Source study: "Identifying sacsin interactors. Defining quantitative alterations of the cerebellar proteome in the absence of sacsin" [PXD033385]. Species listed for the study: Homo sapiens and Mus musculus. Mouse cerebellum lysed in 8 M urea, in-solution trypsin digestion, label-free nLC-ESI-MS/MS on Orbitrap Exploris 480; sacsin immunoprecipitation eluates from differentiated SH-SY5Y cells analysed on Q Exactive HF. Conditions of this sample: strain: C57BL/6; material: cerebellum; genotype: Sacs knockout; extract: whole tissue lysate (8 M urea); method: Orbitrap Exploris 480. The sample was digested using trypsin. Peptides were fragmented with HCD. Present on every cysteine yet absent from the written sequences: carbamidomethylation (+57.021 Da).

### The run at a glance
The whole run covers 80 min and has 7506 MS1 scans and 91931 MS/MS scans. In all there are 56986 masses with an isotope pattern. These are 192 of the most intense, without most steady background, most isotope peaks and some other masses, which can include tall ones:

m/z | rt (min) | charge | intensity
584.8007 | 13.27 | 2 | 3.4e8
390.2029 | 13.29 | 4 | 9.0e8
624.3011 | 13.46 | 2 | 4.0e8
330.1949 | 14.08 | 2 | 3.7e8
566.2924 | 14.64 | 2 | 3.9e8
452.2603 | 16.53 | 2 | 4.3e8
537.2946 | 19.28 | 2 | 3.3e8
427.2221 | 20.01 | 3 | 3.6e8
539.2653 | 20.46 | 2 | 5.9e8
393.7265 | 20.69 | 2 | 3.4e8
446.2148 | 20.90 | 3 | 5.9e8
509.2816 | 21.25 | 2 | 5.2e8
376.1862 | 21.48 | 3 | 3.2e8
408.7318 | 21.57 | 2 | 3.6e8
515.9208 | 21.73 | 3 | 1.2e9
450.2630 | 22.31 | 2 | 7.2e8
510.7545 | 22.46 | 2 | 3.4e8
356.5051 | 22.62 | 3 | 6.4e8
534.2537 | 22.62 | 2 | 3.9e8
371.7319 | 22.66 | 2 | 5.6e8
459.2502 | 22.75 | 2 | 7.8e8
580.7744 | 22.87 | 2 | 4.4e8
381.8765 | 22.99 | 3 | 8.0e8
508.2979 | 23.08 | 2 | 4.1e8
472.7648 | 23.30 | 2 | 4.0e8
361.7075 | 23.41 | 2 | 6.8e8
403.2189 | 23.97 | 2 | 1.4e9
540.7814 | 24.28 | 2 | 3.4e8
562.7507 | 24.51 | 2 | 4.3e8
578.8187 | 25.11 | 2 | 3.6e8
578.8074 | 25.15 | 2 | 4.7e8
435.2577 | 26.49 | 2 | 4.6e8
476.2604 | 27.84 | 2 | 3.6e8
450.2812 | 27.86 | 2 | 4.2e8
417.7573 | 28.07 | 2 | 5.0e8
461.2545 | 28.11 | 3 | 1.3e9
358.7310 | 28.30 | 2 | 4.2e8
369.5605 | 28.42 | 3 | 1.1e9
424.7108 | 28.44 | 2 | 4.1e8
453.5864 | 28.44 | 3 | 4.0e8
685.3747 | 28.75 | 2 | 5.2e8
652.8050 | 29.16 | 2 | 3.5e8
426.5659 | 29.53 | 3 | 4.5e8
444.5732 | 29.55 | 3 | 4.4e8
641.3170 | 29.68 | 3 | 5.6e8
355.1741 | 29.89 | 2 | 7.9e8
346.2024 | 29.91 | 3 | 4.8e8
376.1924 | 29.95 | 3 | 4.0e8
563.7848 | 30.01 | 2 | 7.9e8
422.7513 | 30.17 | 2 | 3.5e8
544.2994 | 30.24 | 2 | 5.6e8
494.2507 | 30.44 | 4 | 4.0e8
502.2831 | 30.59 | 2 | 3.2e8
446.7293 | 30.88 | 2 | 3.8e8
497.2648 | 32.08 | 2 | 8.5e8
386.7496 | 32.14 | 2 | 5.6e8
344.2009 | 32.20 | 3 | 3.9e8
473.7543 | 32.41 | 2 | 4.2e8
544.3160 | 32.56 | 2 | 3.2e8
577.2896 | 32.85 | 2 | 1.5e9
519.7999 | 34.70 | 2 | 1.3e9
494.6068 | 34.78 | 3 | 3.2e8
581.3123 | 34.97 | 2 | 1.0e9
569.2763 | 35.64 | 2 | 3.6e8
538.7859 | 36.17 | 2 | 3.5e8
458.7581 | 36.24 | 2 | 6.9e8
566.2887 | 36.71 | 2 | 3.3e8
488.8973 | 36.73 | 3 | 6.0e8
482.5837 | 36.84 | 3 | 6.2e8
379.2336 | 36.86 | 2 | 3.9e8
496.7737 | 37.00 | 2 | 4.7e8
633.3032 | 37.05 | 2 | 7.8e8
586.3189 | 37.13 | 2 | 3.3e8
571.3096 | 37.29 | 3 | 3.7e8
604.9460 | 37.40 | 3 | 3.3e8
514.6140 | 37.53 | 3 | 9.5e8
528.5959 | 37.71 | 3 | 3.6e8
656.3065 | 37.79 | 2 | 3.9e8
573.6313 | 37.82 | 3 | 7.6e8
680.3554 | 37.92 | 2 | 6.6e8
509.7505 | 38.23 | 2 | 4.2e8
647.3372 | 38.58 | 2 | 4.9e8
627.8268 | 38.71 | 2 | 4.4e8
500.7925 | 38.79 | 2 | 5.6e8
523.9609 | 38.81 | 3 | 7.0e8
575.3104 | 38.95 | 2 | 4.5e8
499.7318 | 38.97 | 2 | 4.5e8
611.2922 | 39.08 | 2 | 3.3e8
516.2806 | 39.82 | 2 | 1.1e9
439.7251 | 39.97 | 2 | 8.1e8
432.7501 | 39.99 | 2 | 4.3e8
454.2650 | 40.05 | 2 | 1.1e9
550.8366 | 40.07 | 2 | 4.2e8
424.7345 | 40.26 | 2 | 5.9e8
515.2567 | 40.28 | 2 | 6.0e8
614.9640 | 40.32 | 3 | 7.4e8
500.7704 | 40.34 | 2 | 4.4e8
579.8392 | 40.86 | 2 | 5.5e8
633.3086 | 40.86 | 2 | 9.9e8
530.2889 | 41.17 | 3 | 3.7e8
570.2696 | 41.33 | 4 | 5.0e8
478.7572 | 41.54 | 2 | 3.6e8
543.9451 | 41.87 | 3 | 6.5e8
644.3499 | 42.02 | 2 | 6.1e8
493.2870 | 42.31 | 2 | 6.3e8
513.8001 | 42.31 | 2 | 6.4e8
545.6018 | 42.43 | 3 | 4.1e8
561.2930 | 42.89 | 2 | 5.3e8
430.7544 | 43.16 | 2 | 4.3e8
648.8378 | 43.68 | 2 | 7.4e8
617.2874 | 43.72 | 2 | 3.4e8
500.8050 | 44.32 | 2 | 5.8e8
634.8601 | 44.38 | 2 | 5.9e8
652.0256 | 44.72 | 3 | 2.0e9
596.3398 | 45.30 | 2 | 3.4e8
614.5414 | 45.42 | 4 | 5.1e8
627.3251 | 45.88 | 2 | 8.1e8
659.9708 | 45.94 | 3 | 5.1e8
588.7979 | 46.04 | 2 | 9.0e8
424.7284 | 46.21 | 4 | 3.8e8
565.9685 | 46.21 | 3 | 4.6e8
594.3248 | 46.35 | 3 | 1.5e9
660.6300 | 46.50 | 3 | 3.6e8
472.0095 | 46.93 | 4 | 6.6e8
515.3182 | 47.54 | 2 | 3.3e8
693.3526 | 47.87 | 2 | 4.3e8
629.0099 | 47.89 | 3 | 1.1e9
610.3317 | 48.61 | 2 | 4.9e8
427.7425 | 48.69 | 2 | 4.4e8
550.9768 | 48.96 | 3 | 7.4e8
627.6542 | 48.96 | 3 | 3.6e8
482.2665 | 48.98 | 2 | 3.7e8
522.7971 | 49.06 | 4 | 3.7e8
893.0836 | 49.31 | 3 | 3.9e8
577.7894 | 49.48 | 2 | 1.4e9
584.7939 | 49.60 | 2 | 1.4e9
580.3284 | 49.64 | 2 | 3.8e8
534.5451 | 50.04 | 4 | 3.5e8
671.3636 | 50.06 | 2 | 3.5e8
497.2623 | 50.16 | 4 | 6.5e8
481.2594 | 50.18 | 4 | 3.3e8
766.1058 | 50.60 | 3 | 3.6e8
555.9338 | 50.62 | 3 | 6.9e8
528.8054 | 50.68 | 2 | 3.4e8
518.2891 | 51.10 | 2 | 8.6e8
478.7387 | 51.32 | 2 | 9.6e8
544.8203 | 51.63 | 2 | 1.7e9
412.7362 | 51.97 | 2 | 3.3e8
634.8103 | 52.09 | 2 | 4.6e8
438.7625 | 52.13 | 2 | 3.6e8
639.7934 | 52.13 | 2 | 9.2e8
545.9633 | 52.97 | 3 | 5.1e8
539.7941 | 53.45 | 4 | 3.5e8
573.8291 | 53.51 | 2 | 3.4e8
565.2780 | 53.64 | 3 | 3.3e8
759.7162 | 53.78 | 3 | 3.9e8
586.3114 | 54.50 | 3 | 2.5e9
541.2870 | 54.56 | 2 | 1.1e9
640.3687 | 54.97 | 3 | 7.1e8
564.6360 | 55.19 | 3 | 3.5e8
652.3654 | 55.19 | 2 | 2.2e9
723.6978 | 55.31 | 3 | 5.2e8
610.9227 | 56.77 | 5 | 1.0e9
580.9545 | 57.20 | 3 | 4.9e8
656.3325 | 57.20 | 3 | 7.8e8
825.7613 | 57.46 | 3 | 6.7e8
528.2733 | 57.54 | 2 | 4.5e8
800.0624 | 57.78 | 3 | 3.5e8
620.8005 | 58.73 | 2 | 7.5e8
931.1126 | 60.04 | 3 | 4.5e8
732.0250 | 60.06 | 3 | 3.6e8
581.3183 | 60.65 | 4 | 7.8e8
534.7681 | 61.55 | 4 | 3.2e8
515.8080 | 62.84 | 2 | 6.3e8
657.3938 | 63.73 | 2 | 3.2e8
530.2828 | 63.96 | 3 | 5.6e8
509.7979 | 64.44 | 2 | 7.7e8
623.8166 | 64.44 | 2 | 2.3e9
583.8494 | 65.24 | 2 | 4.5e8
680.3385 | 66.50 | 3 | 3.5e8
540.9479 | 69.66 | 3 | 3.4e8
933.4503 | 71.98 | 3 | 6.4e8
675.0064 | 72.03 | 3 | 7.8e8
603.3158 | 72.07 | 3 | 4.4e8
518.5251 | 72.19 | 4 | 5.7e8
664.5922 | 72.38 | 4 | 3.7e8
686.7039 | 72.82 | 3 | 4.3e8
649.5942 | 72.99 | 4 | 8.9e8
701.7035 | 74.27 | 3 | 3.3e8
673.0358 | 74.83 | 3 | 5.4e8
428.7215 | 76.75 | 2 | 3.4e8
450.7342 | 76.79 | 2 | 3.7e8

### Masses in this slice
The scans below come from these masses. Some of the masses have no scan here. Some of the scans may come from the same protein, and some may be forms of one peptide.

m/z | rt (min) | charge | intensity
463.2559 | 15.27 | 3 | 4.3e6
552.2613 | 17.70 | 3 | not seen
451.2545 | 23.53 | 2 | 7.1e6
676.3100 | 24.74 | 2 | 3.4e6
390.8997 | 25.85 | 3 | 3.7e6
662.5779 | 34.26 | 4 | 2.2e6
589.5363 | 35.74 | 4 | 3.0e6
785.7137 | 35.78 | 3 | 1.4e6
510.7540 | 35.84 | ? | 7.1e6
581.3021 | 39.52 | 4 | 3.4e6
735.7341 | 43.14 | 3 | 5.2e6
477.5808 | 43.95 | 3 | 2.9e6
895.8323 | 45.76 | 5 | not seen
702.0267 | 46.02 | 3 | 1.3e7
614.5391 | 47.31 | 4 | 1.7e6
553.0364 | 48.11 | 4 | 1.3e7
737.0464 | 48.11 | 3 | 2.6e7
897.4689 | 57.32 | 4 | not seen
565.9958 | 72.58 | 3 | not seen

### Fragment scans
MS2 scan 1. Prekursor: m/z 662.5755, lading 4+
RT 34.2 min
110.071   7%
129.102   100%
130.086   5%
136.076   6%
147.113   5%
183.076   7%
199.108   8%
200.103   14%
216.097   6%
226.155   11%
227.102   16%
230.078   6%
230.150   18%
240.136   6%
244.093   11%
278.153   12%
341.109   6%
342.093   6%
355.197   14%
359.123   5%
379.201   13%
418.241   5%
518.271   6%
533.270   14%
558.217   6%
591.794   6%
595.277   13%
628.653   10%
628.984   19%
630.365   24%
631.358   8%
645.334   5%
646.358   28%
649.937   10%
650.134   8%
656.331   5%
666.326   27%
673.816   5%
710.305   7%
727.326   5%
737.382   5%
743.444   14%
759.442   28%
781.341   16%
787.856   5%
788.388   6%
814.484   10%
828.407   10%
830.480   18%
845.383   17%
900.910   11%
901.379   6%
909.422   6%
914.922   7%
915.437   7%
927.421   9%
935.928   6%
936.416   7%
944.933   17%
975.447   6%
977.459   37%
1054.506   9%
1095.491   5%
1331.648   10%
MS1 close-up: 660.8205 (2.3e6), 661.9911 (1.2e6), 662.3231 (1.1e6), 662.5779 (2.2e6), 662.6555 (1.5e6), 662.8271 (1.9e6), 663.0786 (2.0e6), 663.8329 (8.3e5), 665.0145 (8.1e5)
Peptide call: KP(ox)YQLIAQDNEPEKPVADSETKM (toss-up)
Peak assignments: Imm-Y 136.08, y(2)+ 278.15, internal PEK 355.20, y(3)+ 379.20, b(4)+ 533.27, y(5)+ 595.28, b(5)+ 646.36, y(12)++ 666.33, y(6)+ 710.31, b(6)+ 759.44, y(7)+ 781.34, b(7)+ 830.48, y(15)++ 845.38, y(16)-NH3++ 900.91, y(16)++ 909.42, y(17)-H2O++ 935.93, y(17)-NH3++ 936.42, y(17)++ 944.93, y(9)+ 977.46, y(12)+ 1331.65

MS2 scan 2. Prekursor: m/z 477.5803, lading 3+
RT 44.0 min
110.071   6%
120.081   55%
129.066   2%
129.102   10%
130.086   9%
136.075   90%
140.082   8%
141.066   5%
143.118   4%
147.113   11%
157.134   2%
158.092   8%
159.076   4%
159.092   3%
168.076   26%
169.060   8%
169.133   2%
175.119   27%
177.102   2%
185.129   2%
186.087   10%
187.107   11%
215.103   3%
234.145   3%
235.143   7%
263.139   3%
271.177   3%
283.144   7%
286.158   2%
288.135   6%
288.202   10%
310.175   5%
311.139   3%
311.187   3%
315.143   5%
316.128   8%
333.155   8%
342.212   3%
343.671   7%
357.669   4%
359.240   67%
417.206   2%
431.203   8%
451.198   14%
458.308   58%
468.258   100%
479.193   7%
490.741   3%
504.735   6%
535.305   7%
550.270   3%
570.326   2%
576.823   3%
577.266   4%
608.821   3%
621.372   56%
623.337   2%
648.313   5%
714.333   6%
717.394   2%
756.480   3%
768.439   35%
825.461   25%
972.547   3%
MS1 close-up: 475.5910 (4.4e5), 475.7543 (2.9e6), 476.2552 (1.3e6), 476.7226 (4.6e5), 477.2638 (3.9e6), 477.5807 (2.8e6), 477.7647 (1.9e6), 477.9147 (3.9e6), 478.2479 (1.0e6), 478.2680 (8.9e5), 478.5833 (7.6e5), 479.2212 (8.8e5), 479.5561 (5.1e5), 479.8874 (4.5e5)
Peptide call: DAARYHFFLYK (near certain)
Peak assignments: Imm-H 110.07, Imm-F 120.08, y(1)-H2O+ 129.10, y(1)-NH3+ 130.09, Imm-Y 136.08, y(1)+ 147.11, a(2)+ 159.08, b(2)-H2O+ 169.06, y(2)+ 310.18, b(6)++ 357.67, b(7)++ 431.20, b(8)++ 504.74, y(4)+ 570.33, b(5)+ 577.27, b(6)+ 714.33, y(5)+ 717.39

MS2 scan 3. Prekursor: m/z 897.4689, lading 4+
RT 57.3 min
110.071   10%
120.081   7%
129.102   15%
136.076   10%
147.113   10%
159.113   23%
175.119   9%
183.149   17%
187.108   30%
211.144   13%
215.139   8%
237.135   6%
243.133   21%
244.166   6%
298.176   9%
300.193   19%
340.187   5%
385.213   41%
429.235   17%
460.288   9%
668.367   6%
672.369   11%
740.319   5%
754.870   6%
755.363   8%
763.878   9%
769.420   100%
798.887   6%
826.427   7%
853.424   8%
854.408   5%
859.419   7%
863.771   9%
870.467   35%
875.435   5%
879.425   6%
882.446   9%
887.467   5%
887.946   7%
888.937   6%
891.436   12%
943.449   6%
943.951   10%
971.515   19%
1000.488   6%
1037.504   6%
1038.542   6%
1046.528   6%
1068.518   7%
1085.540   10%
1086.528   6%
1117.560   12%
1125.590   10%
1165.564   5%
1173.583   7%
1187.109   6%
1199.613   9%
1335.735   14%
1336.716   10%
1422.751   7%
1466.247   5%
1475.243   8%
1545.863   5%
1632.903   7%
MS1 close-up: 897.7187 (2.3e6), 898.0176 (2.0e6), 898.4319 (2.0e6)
Peptide call: SVIEPLPVTPTRDVATSPISPTENNTTPPDALTR (very likely)
Peak assignments: a(2)+ 159.11, y(1)+ 175.12, internal PL-CO 183.15, b(2)+ 187.11, internal PL 211.14, internal LT 215.14, internal IE 243.13, internal PVT 298.18, b(3)+ 300.19, internal IEP 340.19, y(7)++ 385.21, b(4)+ 429.24, y(4)+ 460.29, y(6)+ 672.37, y(14)-H2O++ 754.87, y(14)-NH3++ 755.36, y(14)++ 763.88, y(7)+ 769.42, y(15)-NH3++ 798.89, y(8)+ 870.47, y(9)+ 971.52, y(11)+ 1199.61, y(28)-NH3++ 1466.25

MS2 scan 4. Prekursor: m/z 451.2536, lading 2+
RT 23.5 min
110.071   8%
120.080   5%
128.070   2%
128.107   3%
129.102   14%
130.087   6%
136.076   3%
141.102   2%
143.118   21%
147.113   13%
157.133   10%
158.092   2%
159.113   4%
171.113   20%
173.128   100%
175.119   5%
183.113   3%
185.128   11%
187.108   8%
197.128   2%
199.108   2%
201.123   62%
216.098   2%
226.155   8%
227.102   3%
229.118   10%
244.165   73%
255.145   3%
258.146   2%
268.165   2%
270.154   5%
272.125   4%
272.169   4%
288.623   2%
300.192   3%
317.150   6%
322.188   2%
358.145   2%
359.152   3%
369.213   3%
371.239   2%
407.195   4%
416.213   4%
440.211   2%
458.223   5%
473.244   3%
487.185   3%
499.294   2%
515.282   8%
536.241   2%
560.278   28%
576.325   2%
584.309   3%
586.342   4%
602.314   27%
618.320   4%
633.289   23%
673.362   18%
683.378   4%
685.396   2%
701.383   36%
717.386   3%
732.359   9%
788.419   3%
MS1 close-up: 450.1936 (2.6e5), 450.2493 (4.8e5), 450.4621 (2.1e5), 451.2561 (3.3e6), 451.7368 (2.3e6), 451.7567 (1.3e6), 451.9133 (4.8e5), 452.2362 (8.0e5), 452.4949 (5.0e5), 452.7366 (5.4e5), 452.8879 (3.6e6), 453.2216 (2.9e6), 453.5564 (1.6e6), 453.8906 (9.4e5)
Peptide call: SIVSVGDPK (near certain)
Peak assignments: y(1)-H2O+ 129.10, y(1)-NH3+ 130.09, y(1)+ 147.11, internal VS-CO 159.11, a(2)+ 173.13, b(2)-H2O+ 183.11, internal VS 187.11, b(2)+ 201.12, y(2)-H2O+ 226.16, y(2)+ 244.17, y(5)++ 258.15, internal VGD 272.13, b(3)+ 300.19, b(4)-H2O+ 369.21, y(4)+ 416.21, y(5)+ 515.28, y(6)-H2O+ 584.31, y(6)+ 602.31, y(7)-H2O+ 683.38, y(7)+ 701.38

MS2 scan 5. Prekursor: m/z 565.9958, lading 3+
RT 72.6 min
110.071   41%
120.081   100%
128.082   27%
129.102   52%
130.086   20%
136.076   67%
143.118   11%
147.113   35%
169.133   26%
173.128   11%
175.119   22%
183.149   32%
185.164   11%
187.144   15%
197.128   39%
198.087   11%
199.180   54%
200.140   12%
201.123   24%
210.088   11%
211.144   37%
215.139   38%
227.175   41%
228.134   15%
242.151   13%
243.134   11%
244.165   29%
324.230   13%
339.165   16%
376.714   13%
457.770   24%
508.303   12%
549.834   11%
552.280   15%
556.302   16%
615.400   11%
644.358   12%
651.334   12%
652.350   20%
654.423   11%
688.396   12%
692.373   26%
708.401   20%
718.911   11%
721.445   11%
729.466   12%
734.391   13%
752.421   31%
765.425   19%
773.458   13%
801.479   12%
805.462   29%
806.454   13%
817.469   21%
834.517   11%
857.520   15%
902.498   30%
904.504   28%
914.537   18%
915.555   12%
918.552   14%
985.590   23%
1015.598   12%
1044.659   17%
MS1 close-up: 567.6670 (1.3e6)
Peptide call: ELQNLIQELLQARK (very likely)
Peak assignments: y(1)-H2O+ 129.10, y(1)-NH3+ 130.09, y(1)+ 147.11, a(2)+ 215.14, b(2)+ 243.13, y(9)++ 549.83, y(5)+ 615.40, y(12)-NH3++ 718.91, y(7)+ 857.52

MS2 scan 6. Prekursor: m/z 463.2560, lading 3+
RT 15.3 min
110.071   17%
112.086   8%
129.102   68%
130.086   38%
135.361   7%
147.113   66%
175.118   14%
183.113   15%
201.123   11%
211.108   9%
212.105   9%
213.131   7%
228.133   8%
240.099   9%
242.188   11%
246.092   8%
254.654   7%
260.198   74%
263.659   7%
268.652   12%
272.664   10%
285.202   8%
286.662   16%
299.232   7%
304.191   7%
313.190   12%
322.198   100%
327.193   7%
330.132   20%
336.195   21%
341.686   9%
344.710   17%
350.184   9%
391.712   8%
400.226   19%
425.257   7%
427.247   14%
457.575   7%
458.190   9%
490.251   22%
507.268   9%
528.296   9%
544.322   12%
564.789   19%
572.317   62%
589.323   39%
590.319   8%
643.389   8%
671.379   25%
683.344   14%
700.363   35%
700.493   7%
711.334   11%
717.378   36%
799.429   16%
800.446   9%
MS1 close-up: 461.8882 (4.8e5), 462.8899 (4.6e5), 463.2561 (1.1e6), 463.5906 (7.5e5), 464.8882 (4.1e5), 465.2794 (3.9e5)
Peptide call: RKGTEVQVDDIK (near certain)
Peak assignments: Imm-R-NH3 112.09, y(1)-H2O+ 129.10, y(1)-NH3+ 130.09, y(1)+ 147.11, b(4)-H2O++ 213.13, internal VQ 228.13, y(2)-H2O+ 242.19, y(2)+ 260.20, b(2)+ 285.20, b(5)++ 286.66, b(6)-H2O++ 327.19, internal VDD 330.13, b(6)++ 336.20, y(6)-H2O++ 350.18, b(7)-NH3++ 391.71, b(7)++ 400.23, b(4)-H2O+ 425.26, precursor-NH3+++ 457.58, internal QVDD 458.19, y(4)+ 490.25, b(9)++ 507.27, a(5)+ 544.32, b(10)++ 564.79, b(5)+ 572.32, y(5)+ 589.32, a(6)+ 643.39, b(6)+ 671.38, y(6)-NH3+ 700.36, y(6)+ 717.38, b(7)+ 799.43

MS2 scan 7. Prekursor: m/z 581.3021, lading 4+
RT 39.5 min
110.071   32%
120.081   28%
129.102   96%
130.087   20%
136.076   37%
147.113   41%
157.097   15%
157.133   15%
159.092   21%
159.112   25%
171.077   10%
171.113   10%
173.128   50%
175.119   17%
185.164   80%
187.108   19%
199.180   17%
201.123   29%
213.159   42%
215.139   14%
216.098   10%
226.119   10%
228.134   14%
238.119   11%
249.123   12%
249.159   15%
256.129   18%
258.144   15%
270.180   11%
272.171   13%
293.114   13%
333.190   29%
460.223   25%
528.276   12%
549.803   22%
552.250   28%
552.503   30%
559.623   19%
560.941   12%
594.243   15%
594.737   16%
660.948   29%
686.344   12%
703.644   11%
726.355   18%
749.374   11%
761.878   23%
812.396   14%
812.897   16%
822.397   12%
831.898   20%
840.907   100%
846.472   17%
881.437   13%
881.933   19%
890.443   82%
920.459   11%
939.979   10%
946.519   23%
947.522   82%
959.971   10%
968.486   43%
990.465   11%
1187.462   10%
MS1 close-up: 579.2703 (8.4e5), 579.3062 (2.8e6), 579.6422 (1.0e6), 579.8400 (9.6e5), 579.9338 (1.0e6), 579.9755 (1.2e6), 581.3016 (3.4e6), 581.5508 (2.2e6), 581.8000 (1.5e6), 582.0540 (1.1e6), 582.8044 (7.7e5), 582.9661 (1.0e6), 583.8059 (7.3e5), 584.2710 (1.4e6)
Peptide call: VSSIGVVGTAEQNRTHSASFFK (near certain)
Peak assignments: Imm-H 110.07, Imm-F 120.08, y(1)-H2O+ 129.10, y(1)-NH3+ 130.09, y(1)+ 147.11, a(2)+ 159.11, b(2)+ 187.11, b(3)-H2O+ 256.13, internal SIG 258.14, internal IGV 270.18, y(4)+ 528.28, y(15)+++ 560.94, y(6)+ 686.34, y(12)++ 726.36, y(13)++ 761.88, y(14)++ 812.40, y(14)++ isotope 812.90, y(15)-H2O++ 831.90, y(15)++ 840.91, y(16)-H2O++ 881.44, y(16)-NH3++ 881.93, y(16)++ 890.44, y(17)++ 939.98, y(18)-NH3++ 959.97, y(18)++ 968.49

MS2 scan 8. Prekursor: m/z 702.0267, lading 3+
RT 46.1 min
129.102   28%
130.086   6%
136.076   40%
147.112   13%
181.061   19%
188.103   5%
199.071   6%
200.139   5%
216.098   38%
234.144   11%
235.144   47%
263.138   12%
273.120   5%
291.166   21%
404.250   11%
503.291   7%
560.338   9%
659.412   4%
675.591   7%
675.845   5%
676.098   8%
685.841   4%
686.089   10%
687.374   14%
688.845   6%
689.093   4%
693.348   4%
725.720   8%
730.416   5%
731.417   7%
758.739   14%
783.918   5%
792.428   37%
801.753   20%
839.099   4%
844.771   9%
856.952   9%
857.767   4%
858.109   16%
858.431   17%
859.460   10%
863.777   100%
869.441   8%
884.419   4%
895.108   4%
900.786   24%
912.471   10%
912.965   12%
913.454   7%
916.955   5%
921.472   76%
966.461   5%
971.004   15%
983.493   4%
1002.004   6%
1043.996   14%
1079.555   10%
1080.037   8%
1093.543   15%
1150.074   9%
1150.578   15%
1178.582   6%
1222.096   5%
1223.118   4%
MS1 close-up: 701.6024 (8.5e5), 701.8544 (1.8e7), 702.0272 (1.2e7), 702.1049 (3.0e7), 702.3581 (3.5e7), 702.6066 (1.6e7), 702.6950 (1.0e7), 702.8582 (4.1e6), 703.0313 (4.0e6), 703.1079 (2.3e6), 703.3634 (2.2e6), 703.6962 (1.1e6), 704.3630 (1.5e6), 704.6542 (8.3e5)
Peptide call: YVEEPRTQLEENISQLR (very likely)
Peak assignments: Imm-Y 136.08, a(2)+ 235.14, b(2)+ 263.14, y(4)+ 503.29, y(6)+ 730.42, y(13)-NH3++ 783.92, y(13)++ 792.43, y(14)++ 856.95, y(7)+ 859.46, y(15)-H2O++ 912.47, y(15)-NH3++ 912.97, y(15)++ 921.47, y(16)++ 971.00

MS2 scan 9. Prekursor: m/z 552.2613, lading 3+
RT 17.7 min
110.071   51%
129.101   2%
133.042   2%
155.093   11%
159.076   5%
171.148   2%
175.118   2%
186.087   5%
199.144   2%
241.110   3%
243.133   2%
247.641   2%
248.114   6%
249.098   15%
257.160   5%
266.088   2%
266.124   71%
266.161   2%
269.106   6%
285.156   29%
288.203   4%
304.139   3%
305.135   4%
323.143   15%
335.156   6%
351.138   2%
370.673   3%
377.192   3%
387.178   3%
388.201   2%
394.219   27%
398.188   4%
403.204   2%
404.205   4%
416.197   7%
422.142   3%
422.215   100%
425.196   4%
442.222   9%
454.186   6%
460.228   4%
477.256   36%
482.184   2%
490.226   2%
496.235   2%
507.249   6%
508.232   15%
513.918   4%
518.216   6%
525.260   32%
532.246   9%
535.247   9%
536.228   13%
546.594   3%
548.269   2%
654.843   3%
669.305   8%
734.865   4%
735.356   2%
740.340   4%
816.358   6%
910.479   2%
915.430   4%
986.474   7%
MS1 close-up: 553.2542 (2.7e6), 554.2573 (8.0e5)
Peptide call: DACLREAVAHENNR (near certain)
Peak assignments: Imm-H 110.07, Imm-C(cam) 133.04, a(2)+ 159.08, y(1)+ 175.12, y(5)++ 335.16, y(6)++ 370.67, y(3)+ 403.20, y(13)+++ 513.92, y(4)+ 532.25, precursor-NH3+++ 546.59, y(11)++ 654.84, y(5)+ 669.31, y(12)++ 734.87, y(6)+ 740.34, b(7)+ 816.36, b(8)+ 915.43, b(9)+ 986.47

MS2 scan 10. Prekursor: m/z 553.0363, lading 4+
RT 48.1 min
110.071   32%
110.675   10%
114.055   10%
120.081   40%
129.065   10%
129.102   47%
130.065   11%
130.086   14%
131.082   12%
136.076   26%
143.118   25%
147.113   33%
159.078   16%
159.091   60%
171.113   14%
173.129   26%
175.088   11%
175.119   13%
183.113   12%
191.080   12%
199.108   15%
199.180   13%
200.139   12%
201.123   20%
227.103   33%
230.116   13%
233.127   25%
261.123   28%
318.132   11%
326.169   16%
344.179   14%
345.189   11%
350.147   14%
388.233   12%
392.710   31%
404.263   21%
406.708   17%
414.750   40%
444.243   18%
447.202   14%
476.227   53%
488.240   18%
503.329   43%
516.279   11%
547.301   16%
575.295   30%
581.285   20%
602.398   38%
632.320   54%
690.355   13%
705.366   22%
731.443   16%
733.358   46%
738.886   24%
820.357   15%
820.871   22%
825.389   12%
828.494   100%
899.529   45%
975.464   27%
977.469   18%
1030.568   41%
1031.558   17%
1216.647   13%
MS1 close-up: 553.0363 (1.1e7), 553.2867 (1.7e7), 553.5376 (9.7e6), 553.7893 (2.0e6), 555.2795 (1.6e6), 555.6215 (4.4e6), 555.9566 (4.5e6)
Peptide call: RSTMVGTPYWMAPEVVTRK (near certain)
Peak assignments: y(1)-H2O+ 129.10, y(1)-NH3+ 130.09, internal GT-CO 131.08, Imm-Y 136.08, y(1)+ 147.11, internal GT 159.08, Imm-W 159.09, internal TP-CO 171.11, internal VT-CO 173.13, internal VT-H2O 183.11, internal TP 199.11, internal VT 201.12, internal PE 227.10, internal PY-CO 233.13, internal PY 261.12, internal PEV 326.17, b(3)+ 345.19, internal YW 350.15, y(3)+ 404.26, b(8)-H2O++ 406.71, y(7)++ 414.75, internal PYW 447.20, b(4)+ 476.23, b(9)-H2O++ 488.24, y(4)+ 503.33, a(5)+ 547.30, b(5)+ 575.30, b(10)-H2O++ 581.29, y(5)+ 602.40, b(6)+ 632.32, y(11)++ 690.36, a(7)+ 705.37, y(6)+ 731.44, b(7)+ 733.36, y(12)++ 738.89, y(7)+ 828.49, y(8)+ 899.53, b(9)-H2O+ 975.46, y(9)+ 1030.57, y(10)+ 1216.65

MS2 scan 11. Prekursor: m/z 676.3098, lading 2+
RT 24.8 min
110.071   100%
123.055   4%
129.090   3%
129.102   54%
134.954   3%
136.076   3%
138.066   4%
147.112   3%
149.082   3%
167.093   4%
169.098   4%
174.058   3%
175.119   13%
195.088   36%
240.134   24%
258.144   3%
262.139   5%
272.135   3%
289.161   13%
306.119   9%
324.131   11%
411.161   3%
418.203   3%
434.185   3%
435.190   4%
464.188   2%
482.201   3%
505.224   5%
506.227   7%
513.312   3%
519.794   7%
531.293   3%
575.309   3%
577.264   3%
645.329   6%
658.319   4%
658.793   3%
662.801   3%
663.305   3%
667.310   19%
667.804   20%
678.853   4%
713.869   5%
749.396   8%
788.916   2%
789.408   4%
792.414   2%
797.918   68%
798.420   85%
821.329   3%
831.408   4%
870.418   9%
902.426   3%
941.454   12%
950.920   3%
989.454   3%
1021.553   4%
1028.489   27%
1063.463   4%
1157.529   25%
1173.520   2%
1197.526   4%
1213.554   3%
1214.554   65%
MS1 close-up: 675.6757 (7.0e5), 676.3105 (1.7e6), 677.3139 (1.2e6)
Peptide call: HGESLWNQE(-h2o)NR (long shot)
Peak assignments: Imm-H 110.07, a(2)+ 167.09, y(1)+ 175.12, b(2)+ 195.09, y(2)-NH3+ 272.14, y(2)+ 289.16, b(3)-H2O+ 306.12, b(3)+ 324.13, b(4)+ 411.16, precursor-H2O++ 667.31, y(7)+ 941.45, y(8)+ 1028.49, b(9)+ 1063.46, y(9)+ 1157.53, y(10)-NH3+ 1197.53, y(10)+ 1214.55

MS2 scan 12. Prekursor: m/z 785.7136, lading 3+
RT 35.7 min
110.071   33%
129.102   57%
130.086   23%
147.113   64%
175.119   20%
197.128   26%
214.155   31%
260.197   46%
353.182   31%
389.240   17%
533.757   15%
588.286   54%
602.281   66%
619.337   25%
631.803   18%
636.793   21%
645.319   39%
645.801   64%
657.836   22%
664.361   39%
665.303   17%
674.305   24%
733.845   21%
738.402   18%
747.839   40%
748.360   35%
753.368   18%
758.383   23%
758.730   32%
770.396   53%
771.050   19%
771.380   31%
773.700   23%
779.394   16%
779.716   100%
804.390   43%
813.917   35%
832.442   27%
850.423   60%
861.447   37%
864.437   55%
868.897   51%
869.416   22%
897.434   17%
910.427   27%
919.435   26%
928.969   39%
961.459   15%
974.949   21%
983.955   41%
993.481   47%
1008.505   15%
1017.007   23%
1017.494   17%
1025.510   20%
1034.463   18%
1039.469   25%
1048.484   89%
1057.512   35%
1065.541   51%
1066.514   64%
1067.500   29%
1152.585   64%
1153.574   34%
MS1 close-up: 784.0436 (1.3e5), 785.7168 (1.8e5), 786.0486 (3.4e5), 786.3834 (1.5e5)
Peptide call: TWRKYDTDHSGFIETEELK (near certain)
Peak assignments: Imm-H 110.07, y(1)-H2O+ 129.10, y(1)-NH3+ 130.09, y(1)+ 147.11, y(2)+ 260.20, y(3)+ 389.24, b(8)++ 533.76, b(9)++ 602.28, y(5)+ 619.34, b(10)-H2O++ 636.79, y(11)++ 645.32, b(10)++ 645.80, b(11)-H2O++ 665.30, b(11)++ 674.31, b(12)++ 747.84, y(6)+ 748.36, y(13)++ 753.37, precursor-H2O+++ 779.72, b(13)++ 804.39, b(6)+ 850.42, y(7)+ 861.45, b(14)++ 868.90, b(15)-H2O++ 910.43, b(15)++ 919.44, b(16)-H2O++ 974.95, b(16)++ 983.96, y(8)+ 1008.51, y(17)-H2O++ 1025.51, b(17)-H2O++ 1039.47, b(17)++ 1048.48, y(9)+ 1065.54, b(8)+ 1066.51, y(10)+ 1152.59

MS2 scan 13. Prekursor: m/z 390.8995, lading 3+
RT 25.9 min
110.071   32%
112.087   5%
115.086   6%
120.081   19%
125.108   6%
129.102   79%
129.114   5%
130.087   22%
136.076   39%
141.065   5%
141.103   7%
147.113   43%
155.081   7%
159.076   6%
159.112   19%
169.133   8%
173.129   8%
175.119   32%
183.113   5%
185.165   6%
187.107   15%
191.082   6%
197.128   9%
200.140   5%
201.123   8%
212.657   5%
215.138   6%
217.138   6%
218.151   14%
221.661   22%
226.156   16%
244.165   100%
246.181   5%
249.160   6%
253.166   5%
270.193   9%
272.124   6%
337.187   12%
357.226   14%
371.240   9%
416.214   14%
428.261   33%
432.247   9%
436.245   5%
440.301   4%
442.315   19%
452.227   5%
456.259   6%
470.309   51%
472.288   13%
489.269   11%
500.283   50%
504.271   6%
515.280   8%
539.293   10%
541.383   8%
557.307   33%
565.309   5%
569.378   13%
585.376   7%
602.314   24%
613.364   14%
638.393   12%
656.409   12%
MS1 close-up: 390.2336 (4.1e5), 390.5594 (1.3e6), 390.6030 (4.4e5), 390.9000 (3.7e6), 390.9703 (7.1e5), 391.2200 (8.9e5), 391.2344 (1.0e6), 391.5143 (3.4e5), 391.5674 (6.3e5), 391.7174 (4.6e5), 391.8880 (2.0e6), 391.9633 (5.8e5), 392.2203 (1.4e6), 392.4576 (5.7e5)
Against scan 4, this peptide measures about 269.18 Da heavier. Recurring here: that scan's y(1)+, y(2)+, y(4)+, y(5)+ and y(6)+. Shifted by that mass: that scan's b(2)+ to 470.31 (b(4)+ here), b(3)+ to 569.38 (b(5)+ here).
Peptide call: LRSIVSVGDPK (near certain)
Peak assignments: Imm-R-NH3 112.09, y(1)-H2O+ 129.10, Imm-R 129.11, y(1)-NH3+ 130.09, y(1)+ 147.11, y(2)-H2O+ 226.16, y(2)+ 244.17, b(2)-NH3+ 253.17, b(2)+ 270.19, internal VGD 272.12, b(3)+ 357.23, y(4)+ 416.21, a(4)+ 442.32, b(4)+ 470.31, y(5)+ 515.28, a(5)+ 541.38, b(5)+ 569.38, y(6)+ 602.31, b(6)-H2O+ 638.39, b(6)+ 656.41

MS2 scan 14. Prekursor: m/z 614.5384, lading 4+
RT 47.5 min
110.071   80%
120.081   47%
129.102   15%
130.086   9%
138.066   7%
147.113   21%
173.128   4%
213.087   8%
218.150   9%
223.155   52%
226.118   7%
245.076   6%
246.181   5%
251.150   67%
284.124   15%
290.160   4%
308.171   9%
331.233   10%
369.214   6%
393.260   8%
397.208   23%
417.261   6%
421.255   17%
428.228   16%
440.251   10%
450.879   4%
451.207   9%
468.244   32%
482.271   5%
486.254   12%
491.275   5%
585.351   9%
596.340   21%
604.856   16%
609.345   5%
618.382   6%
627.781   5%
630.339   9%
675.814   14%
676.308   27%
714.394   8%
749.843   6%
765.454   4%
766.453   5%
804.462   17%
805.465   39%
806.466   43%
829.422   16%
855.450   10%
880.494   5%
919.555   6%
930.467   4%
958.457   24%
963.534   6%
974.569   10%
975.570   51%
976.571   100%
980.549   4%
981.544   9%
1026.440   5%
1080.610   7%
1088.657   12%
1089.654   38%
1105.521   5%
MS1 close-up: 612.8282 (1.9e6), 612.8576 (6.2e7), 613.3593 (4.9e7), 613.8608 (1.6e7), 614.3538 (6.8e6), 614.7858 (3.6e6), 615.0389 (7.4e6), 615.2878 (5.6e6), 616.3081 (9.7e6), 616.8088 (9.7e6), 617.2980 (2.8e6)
Peptide call: LRFPAEDEFPDLSSHNNHMAK (very likely)
Peak assignments: Imm-H 110.07, Imm-F 120.08, y(1)-H2O+ 129.10, y(1)-NH3+ 130.09, y(1)+ 147.11, y(2)+ 218.15, b(3)+ 417.26, y(12)+++ 450.88, y(4)+ 486.25, b(5)+ 585.35, y(12)++ 675.81, b(6)+ 714.39, b(7)+ 829.42, a(8)+ 930.47, b(8)+ 958.46, b(9)+ 1105.52

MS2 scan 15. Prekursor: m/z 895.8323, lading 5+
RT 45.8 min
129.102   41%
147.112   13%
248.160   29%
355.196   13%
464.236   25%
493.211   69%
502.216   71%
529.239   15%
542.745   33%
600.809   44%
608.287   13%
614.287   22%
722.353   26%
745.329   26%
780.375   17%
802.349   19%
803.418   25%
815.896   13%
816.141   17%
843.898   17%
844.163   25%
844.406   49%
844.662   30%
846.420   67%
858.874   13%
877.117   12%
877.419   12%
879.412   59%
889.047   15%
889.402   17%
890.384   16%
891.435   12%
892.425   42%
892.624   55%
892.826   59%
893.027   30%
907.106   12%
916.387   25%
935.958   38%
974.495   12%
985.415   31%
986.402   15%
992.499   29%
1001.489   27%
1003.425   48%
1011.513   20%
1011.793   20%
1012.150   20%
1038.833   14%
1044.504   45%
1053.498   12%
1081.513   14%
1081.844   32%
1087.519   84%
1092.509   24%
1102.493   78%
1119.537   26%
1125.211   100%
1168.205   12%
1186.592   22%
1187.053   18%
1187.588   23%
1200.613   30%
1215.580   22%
Peptide call: NRDVEMGNSVIEENEMKKPYQLIAQDNEPEKPVADSETK (near certain)
Peak assignments: y(1)-H2O+ 129.10, y(1)+ 147.11, y(2)+ 248.16, internal PEK 355.20, y(4)+ 464.24, b(9)-H2O++ 493.21, b(9)++ 502.22, b(10)-H2O++ 542.75, y(11)++ 600.81, b(11)++ 608.29, b(5)+ 614.29, y(13)++ 722.35, b(6)+ 745.33, b(7)+ 802.35, y(15)++ 843.90, y(8)+ 846.42, b(15)++ 858.87, y(16)++ 879.41, precursor-NH3^5 892.43, precursor-NH3^5 isotope 892.62, precursor-NH3^5 2nd isotope 892.83, precursor-NH3^5 3rd isotope 893.03, b(8)+ 916.39, y(17)++ 935.96, b(9)-H2O+ 985.42, b(9)-NH3+ 986.40, y(18)++ 992.50, y(26)+++ 1001.49, b(9)+ 1003.43, y(27)+++ 1044.50, y(28)+++ 1087.52, b(28)+++ 1092.51, b(10)+ 1102.49, precursor++++ 1119.54, y(29)+++ 1125.21, y(21)++ 1186.59, a(11)+ 1187.59, y(11)+ 1200.61, b(11)+ 1215.58

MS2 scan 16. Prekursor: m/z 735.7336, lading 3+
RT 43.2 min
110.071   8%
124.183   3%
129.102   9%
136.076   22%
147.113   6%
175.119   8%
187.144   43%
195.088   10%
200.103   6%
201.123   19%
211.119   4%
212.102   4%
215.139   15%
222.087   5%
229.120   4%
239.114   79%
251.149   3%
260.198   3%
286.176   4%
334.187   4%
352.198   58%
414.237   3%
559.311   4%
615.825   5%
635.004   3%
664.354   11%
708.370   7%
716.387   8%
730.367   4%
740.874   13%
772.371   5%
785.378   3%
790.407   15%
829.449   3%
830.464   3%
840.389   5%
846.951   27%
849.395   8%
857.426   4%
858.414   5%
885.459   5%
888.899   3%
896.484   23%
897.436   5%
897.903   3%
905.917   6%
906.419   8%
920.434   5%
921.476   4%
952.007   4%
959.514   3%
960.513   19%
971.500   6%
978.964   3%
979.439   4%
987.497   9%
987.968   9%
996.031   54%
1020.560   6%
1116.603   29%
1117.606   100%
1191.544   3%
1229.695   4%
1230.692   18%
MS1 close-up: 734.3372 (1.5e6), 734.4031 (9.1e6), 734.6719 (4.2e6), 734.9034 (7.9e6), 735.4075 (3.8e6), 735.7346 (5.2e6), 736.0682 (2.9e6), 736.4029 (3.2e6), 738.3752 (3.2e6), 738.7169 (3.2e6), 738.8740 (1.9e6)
Peptide call: TIAQVLVHLHRNDYVAAER (very likely)
Peak assignments: Imm-H 110.07, Imm-Y 136.08, y(1)+ 175.12, a(2)+ 187.14, b(2)+ 215.14, b(3)+ 286.18, b(4)+ 414.24, y(17)+++ 664.35, y(6)+ 708.37, y(12)++ 740.87, y(13)++ 790.41, y(14)++ 846.95, y(15)++ 896.48, y(16)-NH3++ 952.01, y(16)++ 960.51, y(17)++ 996.03

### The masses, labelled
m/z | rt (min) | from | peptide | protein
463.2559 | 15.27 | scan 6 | RKGTEVQVDDIK | Ruvbl2
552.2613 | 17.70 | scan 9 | DACLREAVAHENNR | Napg
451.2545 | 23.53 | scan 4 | SIVSVGDPK | Pak1 (or a close relative)
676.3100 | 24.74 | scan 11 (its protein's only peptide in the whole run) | HGESLWNQE(-h2o)NR (only a guess) | Pgam2, if the peptide is right (rests on one peptide)
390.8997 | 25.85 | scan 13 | LRSIVSVGDPK | Pak1 (or a close relative)
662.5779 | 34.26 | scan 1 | KP(ox)YQLIAQDNEPEKPVADSETKM (uncertain) | Slc1a3, if the peptide is right
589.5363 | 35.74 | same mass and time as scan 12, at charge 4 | TWRKYDTDHSGFIETEELK | Calb1
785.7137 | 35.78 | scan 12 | TWRKYDTDHSGFIETEELK | Calb1
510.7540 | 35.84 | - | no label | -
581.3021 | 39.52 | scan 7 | VSSIGVVGTAEQNRTHSASFFK | Ddt
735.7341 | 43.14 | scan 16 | TIAQVLVHLHRNDYVAAER | Napg
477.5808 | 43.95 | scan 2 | DAARYHFFLYK | Twf2
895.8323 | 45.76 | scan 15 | NRDVEMGNSVIEENEMKKPYQLIAQDNEPEKPVADSETK | Slc1a3
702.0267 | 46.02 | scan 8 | YVEEPRTQLEENISQLR | Apoo
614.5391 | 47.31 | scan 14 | LRFPAEDEFPDLSSHNNHMAK | Ckb
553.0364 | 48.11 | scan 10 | RSTMVGTPYWMAPEVVTRK | Pak1 (or a close relative)
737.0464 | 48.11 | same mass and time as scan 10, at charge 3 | RSTMVGTPYWMAPEVVTRK | Pak1 (or a close relative)
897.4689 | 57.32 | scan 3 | SVIEPLPVTPTRDVATSPISPTENNTTPPDALTR | Pak1
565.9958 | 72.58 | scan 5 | ELQNLIQELLQARK | Calb1

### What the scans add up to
- Scans 3, 4, 10 and 13: 4 peptides of Serine/threonine-protein kinase PAK 1 (Pak1, O88643). These scans cover residues 204-237, 257-267 and 421-439 of its 545 residues. 3 of the peptides could also come from a close relative.
- Scans 5 and 12: 2 peptides of Calbindin (Calb1, P12658). These scans cover residues 35-48 and 106-124 of its 261 residues.
- Scans 9 and 16: 2 peptides of Gamma-soluble NSF attachment protein (Napg, Q9CWZ7). These scans cover residues 56-69 and 197-215 of its 312 residues.